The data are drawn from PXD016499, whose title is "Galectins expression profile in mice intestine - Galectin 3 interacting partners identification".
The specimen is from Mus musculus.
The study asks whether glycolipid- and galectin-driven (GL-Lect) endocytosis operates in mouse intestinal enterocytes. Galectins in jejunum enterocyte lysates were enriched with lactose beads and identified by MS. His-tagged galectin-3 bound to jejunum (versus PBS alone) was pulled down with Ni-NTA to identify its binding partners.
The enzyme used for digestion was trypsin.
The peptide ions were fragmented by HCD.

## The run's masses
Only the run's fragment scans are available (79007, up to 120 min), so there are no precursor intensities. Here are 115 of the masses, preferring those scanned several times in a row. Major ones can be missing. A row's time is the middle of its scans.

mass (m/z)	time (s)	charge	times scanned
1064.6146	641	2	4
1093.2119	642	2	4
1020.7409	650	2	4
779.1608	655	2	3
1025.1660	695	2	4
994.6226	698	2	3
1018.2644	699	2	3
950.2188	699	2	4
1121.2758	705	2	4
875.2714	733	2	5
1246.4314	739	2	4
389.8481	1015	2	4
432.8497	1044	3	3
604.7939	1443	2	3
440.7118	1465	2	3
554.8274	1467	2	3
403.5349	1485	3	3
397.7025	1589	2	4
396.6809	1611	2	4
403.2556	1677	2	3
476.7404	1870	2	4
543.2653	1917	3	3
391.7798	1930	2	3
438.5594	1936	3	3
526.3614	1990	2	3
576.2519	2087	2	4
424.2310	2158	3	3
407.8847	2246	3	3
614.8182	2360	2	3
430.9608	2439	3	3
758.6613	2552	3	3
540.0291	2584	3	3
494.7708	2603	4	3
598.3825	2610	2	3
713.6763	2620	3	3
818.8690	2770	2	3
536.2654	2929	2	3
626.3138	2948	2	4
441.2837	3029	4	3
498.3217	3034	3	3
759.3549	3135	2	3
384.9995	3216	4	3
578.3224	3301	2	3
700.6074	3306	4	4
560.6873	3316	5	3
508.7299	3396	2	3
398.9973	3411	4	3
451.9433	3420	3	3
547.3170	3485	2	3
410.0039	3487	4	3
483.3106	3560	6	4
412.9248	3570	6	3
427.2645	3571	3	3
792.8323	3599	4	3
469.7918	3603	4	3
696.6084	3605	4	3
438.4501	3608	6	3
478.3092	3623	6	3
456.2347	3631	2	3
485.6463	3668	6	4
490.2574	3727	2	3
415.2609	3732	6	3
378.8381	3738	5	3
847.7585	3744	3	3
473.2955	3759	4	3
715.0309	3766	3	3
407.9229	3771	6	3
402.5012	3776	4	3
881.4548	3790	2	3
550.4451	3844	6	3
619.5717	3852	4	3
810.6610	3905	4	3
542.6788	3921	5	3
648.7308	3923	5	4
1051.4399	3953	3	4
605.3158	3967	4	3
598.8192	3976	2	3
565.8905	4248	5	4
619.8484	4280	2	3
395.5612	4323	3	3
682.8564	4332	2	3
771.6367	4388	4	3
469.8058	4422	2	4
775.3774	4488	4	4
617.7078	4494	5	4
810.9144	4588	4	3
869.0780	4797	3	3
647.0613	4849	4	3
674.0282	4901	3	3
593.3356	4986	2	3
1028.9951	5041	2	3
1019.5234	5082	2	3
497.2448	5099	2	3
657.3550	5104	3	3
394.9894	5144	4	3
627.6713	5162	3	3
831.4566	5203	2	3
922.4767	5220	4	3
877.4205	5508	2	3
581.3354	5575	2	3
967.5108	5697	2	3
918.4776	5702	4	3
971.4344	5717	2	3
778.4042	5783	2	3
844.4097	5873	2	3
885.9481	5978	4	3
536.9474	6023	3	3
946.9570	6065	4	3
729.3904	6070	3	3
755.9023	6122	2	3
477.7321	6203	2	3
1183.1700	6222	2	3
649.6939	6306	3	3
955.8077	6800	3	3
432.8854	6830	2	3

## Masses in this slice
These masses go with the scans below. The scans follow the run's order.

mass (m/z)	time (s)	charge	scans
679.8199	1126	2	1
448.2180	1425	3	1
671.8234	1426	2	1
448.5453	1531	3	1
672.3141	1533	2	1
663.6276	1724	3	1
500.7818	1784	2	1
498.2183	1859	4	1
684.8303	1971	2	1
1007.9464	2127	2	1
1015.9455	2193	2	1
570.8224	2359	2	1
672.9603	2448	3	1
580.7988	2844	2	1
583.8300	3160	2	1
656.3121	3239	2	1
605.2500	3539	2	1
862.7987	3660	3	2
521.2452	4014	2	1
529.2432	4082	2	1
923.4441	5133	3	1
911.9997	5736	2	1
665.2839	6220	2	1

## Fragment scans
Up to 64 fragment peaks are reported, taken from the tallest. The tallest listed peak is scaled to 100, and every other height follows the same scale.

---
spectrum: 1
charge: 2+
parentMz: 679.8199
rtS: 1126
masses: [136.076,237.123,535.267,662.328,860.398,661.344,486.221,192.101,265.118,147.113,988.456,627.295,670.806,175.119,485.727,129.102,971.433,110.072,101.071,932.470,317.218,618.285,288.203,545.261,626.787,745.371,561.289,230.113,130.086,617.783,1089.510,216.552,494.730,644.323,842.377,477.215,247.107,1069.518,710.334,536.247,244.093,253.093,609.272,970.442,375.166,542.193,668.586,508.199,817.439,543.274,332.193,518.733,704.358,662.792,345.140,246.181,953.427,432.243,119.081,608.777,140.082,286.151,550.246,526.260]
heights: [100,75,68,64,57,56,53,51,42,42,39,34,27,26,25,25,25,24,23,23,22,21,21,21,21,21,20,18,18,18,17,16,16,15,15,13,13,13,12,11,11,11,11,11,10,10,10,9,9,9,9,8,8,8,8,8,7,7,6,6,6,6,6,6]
Fragment matches: 147.113 [y1], 332.193 [y3], 704.358 [y6], 817.439 [y7], 932.470 [y8], 1069.518 [y9], 535.267 [y9²⁺], 542.193 [b4], 129.102 [y1-H2O], 130.086 [y1-NH3], 526.260 [y9-H2O²⁺], 627.295 [y10-H2O²⁺], 110.072 [immonium H]
Call: SW(+15.99)HDIEKDNAK, medium

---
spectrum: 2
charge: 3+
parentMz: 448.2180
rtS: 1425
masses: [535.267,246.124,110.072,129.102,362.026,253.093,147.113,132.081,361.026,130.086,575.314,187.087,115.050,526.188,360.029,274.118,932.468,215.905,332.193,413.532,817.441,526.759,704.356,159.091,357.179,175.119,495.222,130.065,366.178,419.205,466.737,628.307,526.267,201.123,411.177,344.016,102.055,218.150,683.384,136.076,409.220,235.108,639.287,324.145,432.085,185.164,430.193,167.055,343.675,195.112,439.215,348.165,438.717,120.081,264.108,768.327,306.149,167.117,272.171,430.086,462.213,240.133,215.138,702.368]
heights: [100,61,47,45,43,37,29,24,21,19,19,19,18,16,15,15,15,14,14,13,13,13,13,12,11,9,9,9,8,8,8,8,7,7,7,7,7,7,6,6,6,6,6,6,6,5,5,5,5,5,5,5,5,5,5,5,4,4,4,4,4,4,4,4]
Fragment matches: 147.113 [y1], 218.150 [y2], 332.193 [y3], 575.314 [y5], 704.356 [y6], 817.441 [y7], 409.220 [y7²⁺], 932.468 [y8], 466.737 [y8²⁺], 535.267 [y9²⁺], 357.179 [y9³⁺], 628.307 [y10²⁺], 419.205 [y10³⁺], 274.118 [b2], 411.177 [b3], 639.287 [b5], 768.327 [b6], 129.102 [y1-H2O], 130.086 [y1-NH3], 201.123 [y2-NH3], 430.193 [y4-NH3], 343.675 [y6-H2O²⁺], 526.267 [y9-H2O²⁺], 526.759 [y9-NH3²⁺], 246.124 [a2], 253.093 [int(HD)], 324.145 [int(WH)], 366.178 [int(HDI)], 495.222 [int(HDIE)], 102.055 [immonium E], 110.072 [immonium H], 159.091 [immonium W]
Call: SWHDIEKDNAK, high

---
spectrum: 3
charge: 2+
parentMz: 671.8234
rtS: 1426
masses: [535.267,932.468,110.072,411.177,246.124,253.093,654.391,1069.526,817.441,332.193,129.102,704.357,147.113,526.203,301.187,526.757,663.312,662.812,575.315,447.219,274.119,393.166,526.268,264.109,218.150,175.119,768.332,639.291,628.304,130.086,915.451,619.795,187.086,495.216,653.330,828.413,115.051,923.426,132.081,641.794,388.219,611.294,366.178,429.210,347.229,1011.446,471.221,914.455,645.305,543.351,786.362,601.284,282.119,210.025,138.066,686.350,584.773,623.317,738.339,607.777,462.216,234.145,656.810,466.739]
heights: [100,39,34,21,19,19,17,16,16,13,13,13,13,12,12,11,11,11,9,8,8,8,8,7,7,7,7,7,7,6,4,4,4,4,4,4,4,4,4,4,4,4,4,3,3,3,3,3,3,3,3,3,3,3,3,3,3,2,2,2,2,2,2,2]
Same neutral mass as scan 2, in a different charge state and at about the same time. Shared peaks include scan 2's y3, y5, y6, y7, y8, y8²⁺, y9²⁺ and y10²⁺.
Fragment matches: 147.113 [y1], 218.150 [y2], 332.193 [y3], 447.219 [y4], 575.315 [y5], 704.357 [y6], 817.441 [y7], 932.468 [y8], 466.739 [y8²⁺], 1069.526 [y9], 535.267 [y9²⁺], 628.304 [y10²⁺], 274.119 [b2], 411.177 [b3], 526.203 [b4], 639.291 [b5], 768.332 [b6], 1011.446 [b8], 129.102 [y1-H2O], 130.086 [y1-NH3], 429.210 [y4-H2O], 686.350 [y6-H2O], 914.455 [y8-H2O], 526.757 [y9-NH3²⁺], 619.795 [y10-NH3²⁺], 393.166 [b3-H2O], 246.124 [a2], 611.294 [a5], 662.812 [precursor-H2O²⁺], 663.312 [precursor-NH3²⁺], 253.093 [int(HD)], 366.178 [int(HDI)], 495.216 [int(HDIE)], 110.072 [immonium H]
Call: SWHDIEKDNAK, high

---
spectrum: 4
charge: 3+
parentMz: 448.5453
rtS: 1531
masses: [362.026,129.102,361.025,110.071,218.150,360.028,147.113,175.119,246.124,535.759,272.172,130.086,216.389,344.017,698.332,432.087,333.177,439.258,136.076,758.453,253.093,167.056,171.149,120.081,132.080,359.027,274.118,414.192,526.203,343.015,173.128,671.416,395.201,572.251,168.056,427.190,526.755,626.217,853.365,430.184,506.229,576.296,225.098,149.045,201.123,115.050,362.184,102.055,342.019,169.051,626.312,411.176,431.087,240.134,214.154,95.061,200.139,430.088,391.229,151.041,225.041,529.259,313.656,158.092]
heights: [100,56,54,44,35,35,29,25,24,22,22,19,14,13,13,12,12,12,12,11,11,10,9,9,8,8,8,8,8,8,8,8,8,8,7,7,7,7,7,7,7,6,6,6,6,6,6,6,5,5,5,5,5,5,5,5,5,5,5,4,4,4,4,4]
Against scan 3, the neutral mass is about 0.98 Da heavier. Shared peaks include that scan's b2, b3, b4, y1 and y2. Moved by the same mass, divided by the ion's charge: scan 3's y3 to 333.177, y5 to 576.296, y9²⁺ to 535.759.
Fragment matches: 147.113 [y1], 218.150 [y2], 333.177 [y3], 576.296 [y5], 535.759 [y9²⁺], 274.118 [b2], 411.176 [b3], 526.203 [b4], 506.229 [b8²⁺], 129.102 [y1-H2O], 130.086 [y1-NH3], 200.139 [y2-H2O], 201.123 [y2-NH3], 526.755 [y9-H2O²⁺], 246.124 [a2], 102.055 [immonium E], 110.071 [immonium H]
Call: SWHDIEKDN(+0.98)AK, high

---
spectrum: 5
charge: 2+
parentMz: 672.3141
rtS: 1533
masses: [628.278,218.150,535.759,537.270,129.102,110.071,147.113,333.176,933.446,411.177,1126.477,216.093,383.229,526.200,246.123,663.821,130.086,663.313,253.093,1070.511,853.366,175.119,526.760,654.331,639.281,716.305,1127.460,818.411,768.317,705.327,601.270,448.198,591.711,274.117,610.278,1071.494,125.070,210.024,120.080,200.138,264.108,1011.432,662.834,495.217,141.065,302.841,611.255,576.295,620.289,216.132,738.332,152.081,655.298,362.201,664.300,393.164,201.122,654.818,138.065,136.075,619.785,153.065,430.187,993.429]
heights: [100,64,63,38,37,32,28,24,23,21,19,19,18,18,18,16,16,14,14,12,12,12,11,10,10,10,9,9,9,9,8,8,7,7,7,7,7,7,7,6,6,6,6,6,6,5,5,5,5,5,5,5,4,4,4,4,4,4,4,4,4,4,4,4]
The same neutral mass as scan 4, at another charge and at about the same time. The peaks in common include that scan's b2, b3, b4, y1, y2, y3, y5 and y9²⁺.
Fragment matches: 147.113 [y1], 218.150 [y2], 333.176 [y3], 448.198 [y4], 576.295 [y5], 705.327 [y6], 818.411 [y7], 933.446 [y8], 1070.511 [y9], 535.759 [y9²⁺], 274.117 [b2], 411.177 [b3], 526.200 [b4], 639.281 [b5], 768.317 [b6], 1011.432 [b8], 1126.477 [b9], 129.102 [y1-H2O], 130.086 [y1-NH3], 200.138 [y2-H2O], 201.122 [y2-NH3], 430.187 [y4-H2O], 526.760 [y9-H2O²⁺], 619.785 [y10-H2O²⁺], 620.289 [y10-NH3²⁺], 393.164 [b3-H2O], 993.429 [b8-H2O], 246.123 [a2], 663.313 [precursor-H2O²⁺], 253.093 [int(HD)], 495.217 [int(HDIE)], 110.071 [immonium H], 663.821 [precursor-H2O²⁺+i]
Call: SWHDIEKDN(+0.98)AK, high

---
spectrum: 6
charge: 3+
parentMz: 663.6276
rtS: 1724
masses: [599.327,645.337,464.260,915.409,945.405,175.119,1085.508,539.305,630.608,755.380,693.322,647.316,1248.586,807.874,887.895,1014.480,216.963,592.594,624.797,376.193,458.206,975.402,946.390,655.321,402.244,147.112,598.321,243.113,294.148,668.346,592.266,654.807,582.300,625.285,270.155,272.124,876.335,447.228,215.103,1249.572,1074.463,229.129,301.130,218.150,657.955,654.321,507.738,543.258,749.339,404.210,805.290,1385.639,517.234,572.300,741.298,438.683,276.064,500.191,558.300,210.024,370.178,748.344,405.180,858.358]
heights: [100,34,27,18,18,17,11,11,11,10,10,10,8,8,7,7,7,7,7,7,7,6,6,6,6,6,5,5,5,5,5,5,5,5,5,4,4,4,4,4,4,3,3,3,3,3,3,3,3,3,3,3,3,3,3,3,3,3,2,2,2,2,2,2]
Fragment matches: 175.119 [y1], 402.244 [y3], 539.305 [y4], 270.155 [y4²⁺], 668.346 [y5], 755.380 [y6], 915.409 [y7], 458.206 [y7²⁺], 1014.480 [y8], 507.738 [y8²⁺], 1085.508 [y9], 543.258 [y9²⁺], 1248.586 [y10], 624.797 [y10²⁺], 1385.639 [y11], 693.322 [y11²⁺], 807.874 [y13²⁺], 887.895 [y14²⁺], 592.266 [y14³⁺], 945.405 [y15²⁺], 630.608 [y15³⁺], 215.103 [b2], 741.298 [b6], 975.402 [b8], 1074.463 [b9], 858.358 [b14²⁺], 748.344 [y12-H2O²⁺], 657.955 [precursor-NH3³⁺]
Call: VDC(+57.02)TQHYAVC(+57.02)SEHQVR, high

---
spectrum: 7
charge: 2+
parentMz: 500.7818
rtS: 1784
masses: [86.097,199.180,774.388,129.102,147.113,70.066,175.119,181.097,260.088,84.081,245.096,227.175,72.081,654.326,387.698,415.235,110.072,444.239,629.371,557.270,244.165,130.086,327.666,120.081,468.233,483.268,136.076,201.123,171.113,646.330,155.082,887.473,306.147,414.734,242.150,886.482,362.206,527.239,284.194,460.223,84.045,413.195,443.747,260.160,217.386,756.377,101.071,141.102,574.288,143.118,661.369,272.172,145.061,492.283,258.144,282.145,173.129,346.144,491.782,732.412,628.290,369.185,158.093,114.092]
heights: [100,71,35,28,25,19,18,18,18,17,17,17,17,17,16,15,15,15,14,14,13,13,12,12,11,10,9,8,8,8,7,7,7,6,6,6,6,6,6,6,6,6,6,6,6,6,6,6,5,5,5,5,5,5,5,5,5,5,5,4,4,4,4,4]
Fragment matches: 147.113 [y1], 362.206 [y3], 646.330 [y5], 774.388 [y7], 387.698 [y7²⁺], 887.473 [y8], 444.239 [y8²⁺], 227.175 [b2], 284.194 [b3], 129.102 [y1-H2O], 130.086 [y1-NH3], 756.377 [y7-H2O], 199.180 [a2], 491.782 [precursor-H2O²⁺], 143.118 [int(LG-CO)], 171.113 [int(LG)], 242.150 [int(LGA)], 413.195 [int(GAFH)], 84.081 [immonium K-NH3], 86.097 [immonium L/I], 110.072 [immonium H], 120.081 [immonium F], 492.283 [precursor-H2O²⁺+i]
Call: LLGAFHNTK, high

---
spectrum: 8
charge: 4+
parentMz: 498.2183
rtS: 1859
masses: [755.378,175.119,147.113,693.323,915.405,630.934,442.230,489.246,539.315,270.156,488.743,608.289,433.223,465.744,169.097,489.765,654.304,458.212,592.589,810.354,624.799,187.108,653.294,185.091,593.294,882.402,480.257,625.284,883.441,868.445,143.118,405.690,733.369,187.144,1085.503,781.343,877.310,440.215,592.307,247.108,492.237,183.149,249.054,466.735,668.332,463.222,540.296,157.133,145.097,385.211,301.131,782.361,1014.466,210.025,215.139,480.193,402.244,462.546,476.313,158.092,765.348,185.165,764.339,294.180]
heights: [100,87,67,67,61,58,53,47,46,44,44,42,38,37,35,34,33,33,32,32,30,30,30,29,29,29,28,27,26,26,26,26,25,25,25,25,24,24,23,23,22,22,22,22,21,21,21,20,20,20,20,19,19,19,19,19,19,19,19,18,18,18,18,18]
Relative to scan 6, the neutral mass is about 0.98 Da heavier. Recurring here: that scan's y4²⁺, y6, y7, y7²⁺, y8, y9, y10²⁺ and y11²⁺. Shifted by that mass, divided by the ion's charge: scan 6's y14³⁺ to 592.589, y15³⁺ to 630.934.
Fragment matches: 175.119 [y1], 402.244 [y3], 539.315 [y4], 270.156 [y4²⁺], 755.378 [y6], 915.405 [y7], 458.212 [y7²⁺], 1014.466 [y8], 1085.503 [y9], 624.799 [y10²⁺], 693.323 [y11²⁺], 462.546 [y11³⁺], 592.589 [y14³⁺], 630.934 [y15³⁺], 158.092 [y1-NH3], 187.108 [a2]
Call: VDC(+57.02)TQ(+0.98)HYAVC(+57.02)SEHQVR, fairly high

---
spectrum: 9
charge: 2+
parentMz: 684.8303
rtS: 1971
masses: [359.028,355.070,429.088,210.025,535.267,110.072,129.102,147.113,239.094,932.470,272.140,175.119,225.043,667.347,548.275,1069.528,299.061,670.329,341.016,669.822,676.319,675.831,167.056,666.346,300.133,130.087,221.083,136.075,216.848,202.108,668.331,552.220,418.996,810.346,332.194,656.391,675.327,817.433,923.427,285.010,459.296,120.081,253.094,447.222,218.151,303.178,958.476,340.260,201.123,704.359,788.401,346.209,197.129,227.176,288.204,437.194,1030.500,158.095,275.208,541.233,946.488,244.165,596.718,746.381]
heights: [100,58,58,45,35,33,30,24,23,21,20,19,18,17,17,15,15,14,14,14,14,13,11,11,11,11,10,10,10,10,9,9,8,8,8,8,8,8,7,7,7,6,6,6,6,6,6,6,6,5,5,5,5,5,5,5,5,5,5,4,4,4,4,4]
Against scan 3, this peptide measures about 26.01 Da heavier. Shared peaks include scan 3's y2, y3, y4, y6, y7, y8, y9 and y9²⁺. Shifted by that mass: that scan's b2 to 300.133, b3 to 437.194, b4 to 552.220.
Fragment matches: 147.113 [y1], 218.151 [y2], 332.194 [y3], 447.222 [y4], 704.359 [y6], 817.433 [y7], 932.470 [y8], 1069.528 [y9], 535.267 [y9²⁺], 300.133 [b2], 437.194 [b3], 552.220 [b4], 129.102 [y1-H2O], 130.087 [y1-NH3], 201.123 [y2-NH3], 272.140 [a2], 675.831 [precursor-H2O²⁺], 676.319 [precursor-NH3²⁺], 110.072 [immonium H]
Call: (+26.02)-SWHDIEKDNAK, medium

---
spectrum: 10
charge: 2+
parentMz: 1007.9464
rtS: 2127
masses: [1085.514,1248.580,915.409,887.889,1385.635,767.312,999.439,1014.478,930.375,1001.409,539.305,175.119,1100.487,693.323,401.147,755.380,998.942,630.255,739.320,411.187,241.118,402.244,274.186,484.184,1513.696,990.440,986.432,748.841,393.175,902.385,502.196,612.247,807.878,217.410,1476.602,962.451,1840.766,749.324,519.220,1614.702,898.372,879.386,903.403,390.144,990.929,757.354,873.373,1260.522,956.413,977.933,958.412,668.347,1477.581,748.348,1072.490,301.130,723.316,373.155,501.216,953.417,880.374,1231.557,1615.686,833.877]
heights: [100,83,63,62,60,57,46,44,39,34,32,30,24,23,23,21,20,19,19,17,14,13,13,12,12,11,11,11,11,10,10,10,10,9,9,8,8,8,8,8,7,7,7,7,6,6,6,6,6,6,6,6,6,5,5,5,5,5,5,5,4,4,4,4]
Against scan 6, the neutral mass is about 26.02 Da heavier. Recurring here: scan 6's y7, y8, y9, y10, y11, y11²⁺, y13²⁺ and y14²⁺. Shifted by that mass: that scan's b2 to 241.118, b6 to 767.312, b8 to 1001.409, b9 to 1100.487.
Fragment matches: 175.119 [y1], 274.186 [y2], 402.244 [y3], 539.305 [y4], 668.347 [y5], 755.380 [y6], 915.409 [y7], 1014.478 [y8], 1085.514 [y9], 1248.580 [y10], 1385.635 [y11], 693.323 [y11²⁺], 1513.696 [y12], 757.354 [y12²⁺], 807.878 [y13²⁺], 887.889 [y14²⁺], 241.118 [b2], 401.147 [b3], 502.196 [b4], 630.255 [b5], 767.312 [b6], 930.375 [b7], 1001.409 [b8], 501.216 [b8²⁺], 1100.487 [b9], 1260.522 [b10], 1840.766 [b15], 1231.557 [y10-NH3], 748.348 [y12-H2O²⁺], 748.841 [y12-NH3²⁺], 879.386 [y14-NH3²⁺], 484.184 [b4-H2O], 612.247 [b5-H2O], 373.155 [a3], 739.320 [a6], 902.385 [a7], 1072.490 [a9], 998.942 [precursor-H2O²⁺], 999.439 [precursor-NH3²⁺], 301.130 [int(HY)], 390.144 [int(C(+57.02)TQ)]
Call: (+26.02)-VDC(+57.02)TQHYAVC(+57.02)SEHQVR, medium

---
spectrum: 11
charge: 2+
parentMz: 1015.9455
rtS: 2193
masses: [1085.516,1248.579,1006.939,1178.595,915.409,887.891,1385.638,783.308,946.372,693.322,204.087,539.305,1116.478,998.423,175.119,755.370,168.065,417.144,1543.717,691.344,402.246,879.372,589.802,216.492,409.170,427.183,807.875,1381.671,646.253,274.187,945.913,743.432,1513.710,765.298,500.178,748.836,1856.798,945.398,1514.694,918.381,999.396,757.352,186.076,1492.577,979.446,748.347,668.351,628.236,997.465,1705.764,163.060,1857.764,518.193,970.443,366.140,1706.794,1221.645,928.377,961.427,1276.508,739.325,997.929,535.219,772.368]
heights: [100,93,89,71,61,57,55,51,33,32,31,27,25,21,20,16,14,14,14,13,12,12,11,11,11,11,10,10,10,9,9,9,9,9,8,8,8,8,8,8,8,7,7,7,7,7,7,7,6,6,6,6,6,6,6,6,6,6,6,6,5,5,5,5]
Relative to scan 6, the neutral mass is about 42.02 Da heavier. Shared peaks include that scan's y7, y9, y10, y11, y11²⁺, y13²⁺, y14²⁺ and y15²⁺. Shifted by that mass: that scan's b6 to 783.308, b9 to 1116.478.
Fragment matches: 175.119 [y1], 274.187 [y2], 402.246 [y3], 539.305 [y4], 668.351 [y5], 915.409 [y7], 1085.516 [y9], 1248.579 [y10], 1385.638 [y11], 693.322 [y11²⁺], 757.352 [y12²⁺], 807.875 [y13²⁺], 887.891 [y14²⁺], 945.398 [y15²⁺], 417.144 [b3], 518.193 [b4], 646.253 [b5], 783.308 [b6], 946.372 [b7], 1116.478 [b9], 1276.508 [b10], 1492.577 [b12], 748.347 [y12-H2O²⁺], 748.836 [y12-NH3²⁺], 879.372 [y14-NH3²⁺], 500.178 [b4-H2O], 628.236 [b5-H2O], 765.298 [b6-H2O], 999.396 [b8-H2O], 918.381 [a7], 1006.939 [precursor-H2O²⁺]
Call: (+42.01)-VDC(+57.02)TQHYAVC(+57.02)SEHQVR, fairly high

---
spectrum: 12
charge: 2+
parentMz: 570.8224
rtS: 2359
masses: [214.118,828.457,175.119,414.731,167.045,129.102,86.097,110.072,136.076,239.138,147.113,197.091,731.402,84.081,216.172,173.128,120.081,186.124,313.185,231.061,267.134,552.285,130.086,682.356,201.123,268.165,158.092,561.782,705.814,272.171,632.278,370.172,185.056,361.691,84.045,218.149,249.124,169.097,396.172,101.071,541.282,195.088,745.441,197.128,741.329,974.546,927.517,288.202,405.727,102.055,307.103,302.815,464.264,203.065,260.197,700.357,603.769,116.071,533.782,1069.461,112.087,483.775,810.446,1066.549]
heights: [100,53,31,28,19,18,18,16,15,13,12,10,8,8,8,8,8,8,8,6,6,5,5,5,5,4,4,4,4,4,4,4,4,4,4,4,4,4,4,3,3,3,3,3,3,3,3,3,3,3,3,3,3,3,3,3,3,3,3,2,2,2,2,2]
Fragment matches: 147.113 [y1], 260.197 [y2], 731.402 [y7], 828.457 [y8], 414.731 [y8²⁺], 927.517 [y9], 464.264 [y9²⁺], 214.118 [b2], 313.185 [b3], 682.356 [b7], 129.102 [y1-H2O], 130.086 [y1-NH3], 810.446 [y8-H2O], 405.727 [y8-H2O²⁺], 197.091 [b2-NH3], 186.124 [a2], 197.128 [int(VP)], 370.172 [int(PGSQ)], 84.045 [immonium Q-NH3], 84.081 [immonium K-NH3], 86.097 [immonium L/I], 101.071 [immonium Q]
Call: VNVPGSQAQLK, high

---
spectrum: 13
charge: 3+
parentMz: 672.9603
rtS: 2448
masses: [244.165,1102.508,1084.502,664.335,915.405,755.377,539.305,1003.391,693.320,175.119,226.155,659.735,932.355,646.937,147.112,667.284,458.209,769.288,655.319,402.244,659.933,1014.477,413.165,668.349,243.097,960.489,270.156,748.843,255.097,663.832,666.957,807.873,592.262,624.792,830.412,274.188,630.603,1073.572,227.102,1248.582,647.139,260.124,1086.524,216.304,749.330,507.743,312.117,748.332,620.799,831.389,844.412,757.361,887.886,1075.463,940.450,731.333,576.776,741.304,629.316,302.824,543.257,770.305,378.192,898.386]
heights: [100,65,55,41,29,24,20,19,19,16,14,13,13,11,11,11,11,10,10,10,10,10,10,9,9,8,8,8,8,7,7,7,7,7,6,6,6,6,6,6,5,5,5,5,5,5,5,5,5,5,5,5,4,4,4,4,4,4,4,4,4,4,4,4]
Relative to scan 6, the neutral mass is about 28.00 Da heavier. Shared peaks include that scan's y9²⁺, y10, y10²⁺, y11²⁺, y13²⁺, y14²⁺, y14³⁺ and y15³⁺. Shifted by that mass: that scan's b2 to 243.097, b6 to 769.288, b8 to 1003.391.
Fragment matches: 175.119 [y1], 274.188 [y2], 402.244 [y3], 539.305 [y4], 270.156 [y4²⁺], 668.349 [y5], 755.377 [y6], 378.192 [y6²⁺], 915.405 [y7], 458.209 [y7²⁺], 1014.477 [y8], 507.743 [y8²⁺], 543.257 [y9²⁺], 1248.582 [y10], 624.792 [y10²⁺], 693.320 [y11²⁺], 757.361 [y12²⁺], 807.873 [y13²⁺], 887.886 [y14²⁺], 592.262 [y14³⁺], 630.603 [y15³⁺], 243.097 [b2], 769.288 [b6], 932.355 [b7], 1003.391 [b8], 898.386 [y7-NH3], 748.843 [y12-NH3²⁺], 666.957 [precursor-H2O³⁺], 667.284 [precursor-NH3³⁺]
Call: (+27.99)-VDC(+57.02)TQHYAVC(+57.02)SEHQVR, fairly high

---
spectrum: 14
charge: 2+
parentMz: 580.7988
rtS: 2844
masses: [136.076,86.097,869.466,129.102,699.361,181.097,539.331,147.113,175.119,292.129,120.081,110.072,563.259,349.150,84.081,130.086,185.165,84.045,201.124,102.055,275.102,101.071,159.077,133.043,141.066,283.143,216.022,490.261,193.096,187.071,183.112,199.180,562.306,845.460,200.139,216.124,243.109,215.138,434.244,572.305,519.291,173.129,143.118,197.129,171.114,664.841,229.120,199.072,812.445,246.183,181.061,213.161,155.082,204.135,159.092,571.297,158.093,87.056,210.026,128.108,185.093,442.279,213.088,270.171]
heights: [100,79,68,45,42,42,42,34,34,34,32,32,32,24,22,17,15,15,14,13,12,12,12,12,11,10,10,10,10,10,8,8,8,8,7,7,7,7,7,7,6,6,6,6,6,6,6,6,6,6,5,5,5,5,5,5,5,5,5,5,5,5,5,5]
Fragment matches: 175.119 [y1], 442.279 [y4], 539.331 [y5], 270.171 [y5²⁺], 699.361 [y6], 812.445 [y7], 869.466 [y8], 292.129 [b2], 349.150 [b3], 158.093 [y1-NH3], 275.102 [b2-NH3], 143.118 [int(GI-CO)], 171.114 [int(GI)], 197.129 [int(PV)], 84.045 [immonium Q-NH3], 86.097 [immonium L/I], 101.071 [immonium Q], 133.043 [immonium C(cam)], 136.076 [immonium Y]
Call: YQGIC(+57.02)PPVAR, high

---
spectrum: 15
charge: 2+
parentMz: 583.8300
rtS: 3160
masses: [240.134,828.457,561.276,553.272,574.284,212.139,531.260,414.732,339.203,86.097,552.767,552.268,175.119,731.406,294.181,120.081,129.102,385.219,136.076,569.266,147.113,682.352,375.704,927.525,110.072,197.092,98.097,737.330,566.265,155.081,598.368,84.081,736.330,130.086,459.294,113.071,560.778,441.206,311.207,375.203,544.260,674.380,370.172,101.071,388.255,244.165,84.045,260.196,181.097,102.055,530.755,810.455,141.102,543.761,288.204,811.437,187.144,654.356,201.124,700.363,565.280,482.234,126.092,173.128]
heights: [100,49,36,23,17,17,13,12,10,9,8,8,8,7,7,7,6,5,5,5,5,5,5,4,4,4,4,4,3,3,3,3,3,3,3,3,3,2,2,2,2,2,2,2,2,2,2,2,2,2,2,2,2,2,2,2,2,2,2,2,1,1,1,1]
Compared with scan 12, this peptide measures about 26.02 Da heavier. Shared peaks include that scan's y1, y2, y7, y8, y8²⁺ and y9. Shifted by that mass: that scan's b2 to 240.134, b3 to 339.203.
Fragment matches: 147.113 [y1], 260.196 [y2], 388.255 [y3], 459.294 [y4], 294.181 [y5²⁺], 674.380 [y6], 731.406 [y7], 828.457 [y8], 414.732 [y8²⁺], 927.525 [y9], 126.092 [b1], 240.134 [b2], 339.203 [b3], 129.102 [y1-H2O], 130.086 [y1-NH3], 811.437 [y8-NH3], 98.097 [a1], 212.139 [a2], 311.207 [a3], 155.081 [int(PG)], 370.172 [int(PGSQ)], 441.206 [int(PGSQA)], 569.266 [int(PGSQAQ)], 84.045 [immonium Q-NH3], 84.081 [immonium K-NH3], 86.097 [immonium L/I], 101.071 [immonium Q]
Call: (+26.02)-VNVPGSQAQLK, fairly high

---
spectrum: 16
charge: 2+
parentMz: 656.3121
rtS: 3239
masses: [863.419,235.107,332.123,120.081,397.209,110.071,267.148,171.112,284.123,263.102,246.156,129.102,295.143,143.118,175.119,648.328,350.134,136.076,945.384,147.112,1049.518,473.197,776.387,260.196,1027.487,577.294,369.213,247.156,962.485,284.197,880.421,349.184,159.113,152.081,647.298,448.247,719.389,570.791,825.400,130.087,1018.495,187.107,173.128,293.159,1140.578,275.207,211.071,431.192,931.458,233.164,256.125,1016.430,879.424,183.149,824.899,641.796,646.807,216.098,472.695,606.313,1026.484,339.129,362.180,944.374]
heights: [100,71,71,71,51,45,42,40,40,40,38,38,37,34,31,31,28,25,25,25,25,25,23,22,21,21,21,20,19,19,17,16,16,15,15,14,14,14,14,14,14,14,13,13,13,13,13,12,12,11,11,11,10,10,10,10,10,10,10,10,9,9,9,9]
Fragment matches: 175.119 [y1], 349.184 [y3], 448.247 [y4], 577.294 [y5], 648.328 [y6], 776.387 [y7], 863.419 [y8], 962.485 [y9], 1049.518 [y10], 263.102 [b2], 350.134 [b3], 332.123 [b3-H2O], 431.192 [b4-H2O], 235.107 [a2], 120.081 [immonium F]
Call: DFSVSQAEVSSR, high

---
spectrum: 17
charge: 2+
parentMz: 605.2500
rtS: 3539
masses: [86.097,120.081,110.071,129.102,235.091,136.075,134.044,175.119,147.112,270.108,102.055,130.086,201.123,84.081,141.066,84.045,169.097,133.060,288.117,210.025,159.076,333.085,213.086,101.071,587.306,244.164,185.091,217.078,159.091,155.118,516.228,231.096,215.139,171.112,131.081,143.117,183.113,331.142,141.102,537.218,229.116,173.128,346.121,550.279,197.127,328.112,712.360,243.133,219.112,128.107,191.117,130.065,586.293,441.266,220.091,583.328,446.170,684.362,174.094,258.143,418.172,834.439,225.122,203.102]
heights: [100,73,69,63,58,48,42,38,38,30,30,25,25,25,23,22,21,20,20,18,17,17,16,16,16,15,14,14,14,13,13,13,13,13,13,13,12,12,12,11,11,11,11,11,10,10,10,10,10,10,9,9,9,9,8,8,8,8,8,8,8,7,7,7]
Fragment matches: 134.044 [y1], 235.091 [y2], 159.076 [b2], 288.117 [b3], 516.228 [b5], 217.078 [y2-H2O], 346.121 [y3-H2O], 141.066 [b2-H2O], 270.108 [b3-H2O], 131.081 [a2], 331.142 [int(C(+57.02)GI)], 333.085 [int(DC(+57.02)G)], 446.170 [int(LDC(+57.02)G)], 84.045 [immonium E-H2O], 86.097 [immonium L/I], 102.055 [immonium E]
Call: GTELDC(+57.02)GIETD, high

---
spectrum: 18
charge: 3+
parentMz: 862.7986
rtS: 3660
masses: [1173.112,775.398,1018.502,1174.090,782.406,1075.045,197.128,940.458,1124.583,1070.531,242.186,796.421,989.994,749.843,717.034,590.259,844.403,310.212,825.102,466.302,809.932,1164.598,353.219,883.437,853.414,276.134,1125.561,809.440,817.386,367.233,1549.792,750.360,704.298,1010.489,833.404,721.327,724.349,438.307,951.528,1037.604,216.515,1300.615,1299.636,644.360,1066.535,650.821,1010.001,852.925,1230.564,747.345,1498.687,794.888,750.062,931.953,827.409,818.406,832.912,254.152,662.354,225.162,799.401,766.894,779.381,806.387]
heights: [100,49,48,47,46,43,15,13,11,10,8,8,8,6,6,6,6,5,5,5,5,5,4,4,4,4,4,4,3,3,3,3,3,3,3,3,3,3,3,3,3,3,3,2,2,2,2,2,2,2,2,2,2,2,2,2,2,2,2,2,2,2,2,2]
Fragment matches: 644.360 [y5], 951.528 [y8], 662.354 [y11²⁺], 1549.792 [y13], 775.398 [y13²⁺], 832.912 [y14²⁺], 883.437 [y15²⁺], 940.458 [y16²⁺], 989.994 [y17²⁺], 1018.502 [y18²⁺], 1075.045 [y19²⁺], 1124.583 [y20²⁺], 1173.112 [y21²⁺], 782.406 [y21³⁺], 825.102 [y22³⁺], 242.186 [b2], 438.307 [b4], 1037.604 [b10], 766.894 [y13-NH3²⁺], 931.953 [y16-NH3²⁺], 1010.001 [y18-NH3²⁺], 1066.535 [y19-NH3²⁺], 1164.598 [y21-NH3²⁺], 225.162 [b2-NH3], 809.440 [b15-H2O²⁺], 809.932 [b15-NH3²⁺], 197.128 [int(PV)], 310.212 [int(PVI)], 367.233 [int(PVIG)], 466.302 [int(PVIGV)]
Call: LKPVIGVNTDPERSEGHLC(+57.02)LPVR, high

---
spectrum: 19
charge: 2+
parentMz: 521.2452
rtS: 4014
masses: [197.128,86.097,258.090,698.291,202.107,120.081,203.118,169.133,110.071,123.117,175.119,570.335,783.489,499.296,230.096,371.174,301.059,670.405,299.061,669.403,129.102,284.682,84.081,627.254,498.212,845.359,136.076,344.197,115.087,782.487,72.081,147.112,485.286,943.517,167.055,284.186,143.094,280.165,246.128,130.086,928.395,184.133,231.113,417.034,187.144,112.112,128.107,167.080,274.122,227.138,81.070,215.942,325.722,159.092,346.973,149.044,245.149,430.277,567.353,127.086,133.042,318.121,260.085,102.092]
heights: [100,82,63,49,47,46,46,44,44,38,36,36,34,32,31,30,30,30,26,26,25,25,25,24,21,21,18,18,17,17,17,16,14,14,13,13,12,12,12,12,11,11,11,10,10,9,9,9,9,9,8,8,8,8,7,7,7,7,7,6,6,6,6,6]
Fragment matches: 175.119 [y1], 498.212 [y3], 627.254 [y4], 698.291 [y5], 845.359 [y6], 197.128 [b2], 344.197 [b3], 318.121 [y2-NH3], 112.112 [a1], 169.133 [a2], 86.097 [immonium L/I], 120.081 [immonium F], 133.042 [immonium C(cam)], 136.076 [immonium Y]
Call: (+26.02)-LGFAEYC(+57.02)R, medium

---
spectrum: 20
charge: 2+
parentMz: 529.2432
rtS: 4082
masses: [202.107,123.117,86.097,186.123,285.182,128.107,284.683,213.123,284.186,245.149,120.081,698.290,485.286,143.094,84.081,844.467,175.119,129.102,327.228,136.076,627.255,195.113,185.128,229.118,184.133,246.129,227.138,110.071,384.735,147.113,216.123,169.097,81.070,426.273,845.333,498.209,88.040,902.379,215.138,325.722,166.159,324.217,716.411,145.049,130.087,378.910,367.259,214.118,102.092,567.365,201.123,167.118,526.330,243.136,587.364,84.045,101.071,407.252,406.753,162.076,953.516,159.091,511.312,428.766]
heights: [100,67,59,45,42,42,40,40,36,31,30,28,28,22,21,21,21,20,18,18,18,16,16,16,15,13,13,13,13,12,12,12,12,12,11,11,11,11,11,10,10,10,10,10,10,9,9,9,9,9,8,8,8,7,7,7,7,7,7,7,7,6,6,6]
Fragment matches: 175.119 [y1], 498.209 [y3], 627.255 [y4], 698.290 [y5], 902.379 [y7], 213.123 [b2], 195.113 [b2-H2O], 128.107 [a1], 185.128 [a2], 84.045 [immonium E-H2O], 86.097 [immonium L/I], 120.081 [immonium F], 136.076 [immonium Y]
Call: (+42.01)-LGFAEYC(+57.02)R, medium

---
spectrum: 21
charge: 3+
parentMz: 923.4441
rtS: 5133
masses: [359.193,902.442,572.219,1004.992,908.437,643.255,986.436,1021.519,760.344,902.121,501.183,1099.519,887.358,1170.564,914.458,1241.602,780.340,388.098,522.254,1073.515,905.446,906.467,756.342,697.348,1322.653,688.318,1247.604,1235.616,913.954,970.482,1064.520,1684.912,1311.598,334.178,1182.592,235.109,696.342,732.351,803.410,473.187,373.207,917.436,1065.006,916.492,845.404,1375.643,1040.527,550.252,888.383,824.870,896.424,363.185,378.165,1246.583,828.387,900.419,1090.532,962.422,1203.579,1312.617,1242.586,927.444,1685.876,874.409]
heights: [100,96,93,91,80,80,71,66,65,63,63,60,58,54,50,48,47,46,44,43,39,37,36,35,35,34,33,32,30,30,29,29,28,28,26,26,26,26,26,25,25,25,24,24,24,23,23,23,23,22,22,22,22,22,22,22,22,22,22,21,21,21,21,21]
Fragment matches: 359.193 [y3], 522.254 [y4], 780.340 [y6], 908.437 [y7], 1021.519 [y8], 1235.616 [y10], 1322.653 [y11], 697.348 [y12²⁺], 1004.992 [y17²⁺], 1073.515 [y18²⁺], 1203.579 [y20²⁺], 845.404 [y21³⁺], 235.109 [b2], 760.344 [b6], 970.482 [b8], 1246.583 [b10], 1375.643 [b11], 688.318 [b11²⁺], 824.870 [b14²⁺], 874.409 [b15²⁺], 1311.598 [b22²⁺], 1064.520 [y18-H2O²⁺], 1065.006 [y18-NH3²⁺], 696.342 [b6-CH4SO], 1182.592 [b10-CH4SO], 732.351 [a6], 917.436 [precursor-H2O³⁺], 550.252 [int(KEEY)]
Call: FSQM(+15.99)LHPIFEEASDVIKEEYPDK, high

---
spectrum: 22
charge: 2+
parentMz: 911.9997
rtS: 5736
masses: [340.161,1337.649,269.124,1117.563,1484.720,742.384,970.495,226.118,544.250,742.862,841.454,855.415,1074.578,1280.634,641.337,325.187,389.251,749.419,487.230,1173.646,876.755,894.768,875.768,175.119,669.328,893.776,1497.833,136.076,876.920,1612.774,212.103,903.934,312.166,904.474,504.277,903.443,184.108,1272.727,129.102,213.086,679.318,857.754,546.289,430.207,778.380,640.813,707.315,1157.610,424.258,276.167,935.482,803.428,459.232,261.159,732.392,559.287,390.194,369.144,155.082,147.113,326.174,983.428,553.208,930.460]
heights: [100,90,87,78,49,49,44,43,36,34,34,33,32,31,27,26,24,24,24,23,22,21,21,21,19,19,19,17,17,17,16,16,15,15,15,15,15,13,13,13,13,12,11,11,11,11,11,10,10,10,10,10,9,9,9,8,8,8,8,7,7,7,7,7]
Fragment matches: 147.113 [y1], 390.194 [y4], 546.289 [y6], 732.392 [y8], 803.428 [y9], 904.474 [y10], 1074.578 [y12], 1173.646 [y13], 1272.727 [y14], 1497.833 [y16], 213.086 [b2], 326.174 [b3], 749.419 [b7], 129.102 [y1-H2O]
Call: DPLPQVVGLTASVGVGDAK, fairly high

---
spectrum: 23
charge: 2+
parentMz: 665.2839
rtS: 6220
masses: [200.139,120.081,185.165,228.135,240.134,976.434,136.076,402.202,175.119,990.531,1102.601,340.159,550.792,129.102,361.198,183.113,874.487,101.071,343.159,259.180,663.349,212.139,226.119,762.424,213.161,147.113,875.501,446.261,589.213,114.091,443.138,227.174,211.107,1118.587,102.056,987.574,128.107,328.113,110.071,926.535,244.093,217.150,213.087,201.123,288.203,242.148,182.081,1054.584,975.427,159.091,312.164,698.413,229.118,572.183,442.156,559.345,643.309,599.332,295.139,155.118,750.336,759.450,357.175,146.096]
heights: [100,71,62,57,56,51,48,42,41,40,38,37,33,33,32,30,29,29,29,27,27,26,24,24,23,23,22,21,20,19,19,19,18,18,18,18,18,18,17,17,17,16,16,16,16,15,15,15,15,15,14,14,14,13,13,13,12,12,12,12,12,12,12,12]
Fragment matches: 589.213 [y5], 402.202 [b3], 244.093 [y2-H2O], 572.183 [y5-NH3], 259.180 [a2], 101.071 [immonium Q], 102.056 [immonium E], 120.081 [immonium F]
Call: (+26.02)-IFDPQNPDDNE, low

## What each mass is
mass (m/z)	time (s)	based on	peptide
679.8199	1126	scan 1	SW(+15.99)HDIEKDNAK (uncertain)
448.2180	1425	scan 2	SWHDIEKDNAK
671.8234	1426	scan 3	SWHDIEKDNAK
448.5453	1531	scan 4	SWHDIEKDN(+0.98)AK
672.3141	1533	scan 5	SWHDIEKDN(+0.98)AK
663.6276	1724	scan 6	VDC(+57.02)TQHYAVC(+57.02)SEHQVR
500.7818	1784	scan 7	LLGAFHNTK
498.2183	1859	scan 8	VDC(+57.02)TQ(+0.98)HYAVC(+57.02)SEHQVR
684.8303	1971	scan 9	(+26.02)-SWHDIEKDNAK (uncertain)
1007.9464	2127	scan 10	(+26.02)-VDC(+57.02)TQHYAVC(+57.02)SEHQVR (uncertain)
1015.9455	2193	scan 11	(+42.01)-VDC(+57.02)TQHYAVC(+57.02)SEHQVR
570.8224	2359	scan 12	VNVPGSQAQLK
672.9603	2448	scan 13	(+27.99)-VDC(+57.02)TQHYAVC(+57.02)SEHQVR
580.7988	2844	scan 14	YQGIC(+57.02)PPVAR
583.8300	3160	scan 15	(+26.02)-VNVPGSQAQLK
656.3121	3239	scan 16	DFSVSQAEVSSR
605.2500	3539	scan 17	GTELDC(+57.02)GIETD
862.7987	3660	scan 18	LKPVIGVNTDPERSEGHLC(+57.02)LPVR
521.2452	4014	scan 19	(+26.02)-LGFAEYC(+57.02)R (uncertain)
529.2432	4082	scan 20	(+42.01)-LGFAEYC(+57.02)R (uncertain)
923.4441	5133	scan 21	FSQM(+15.99)LHPIFEEASDVIKEEYPDK
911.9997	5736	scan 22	DPLPQVVGLTASVGVGDAK
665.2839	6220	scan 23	(+26.02)-IFDPQNPDDNE (only a guess)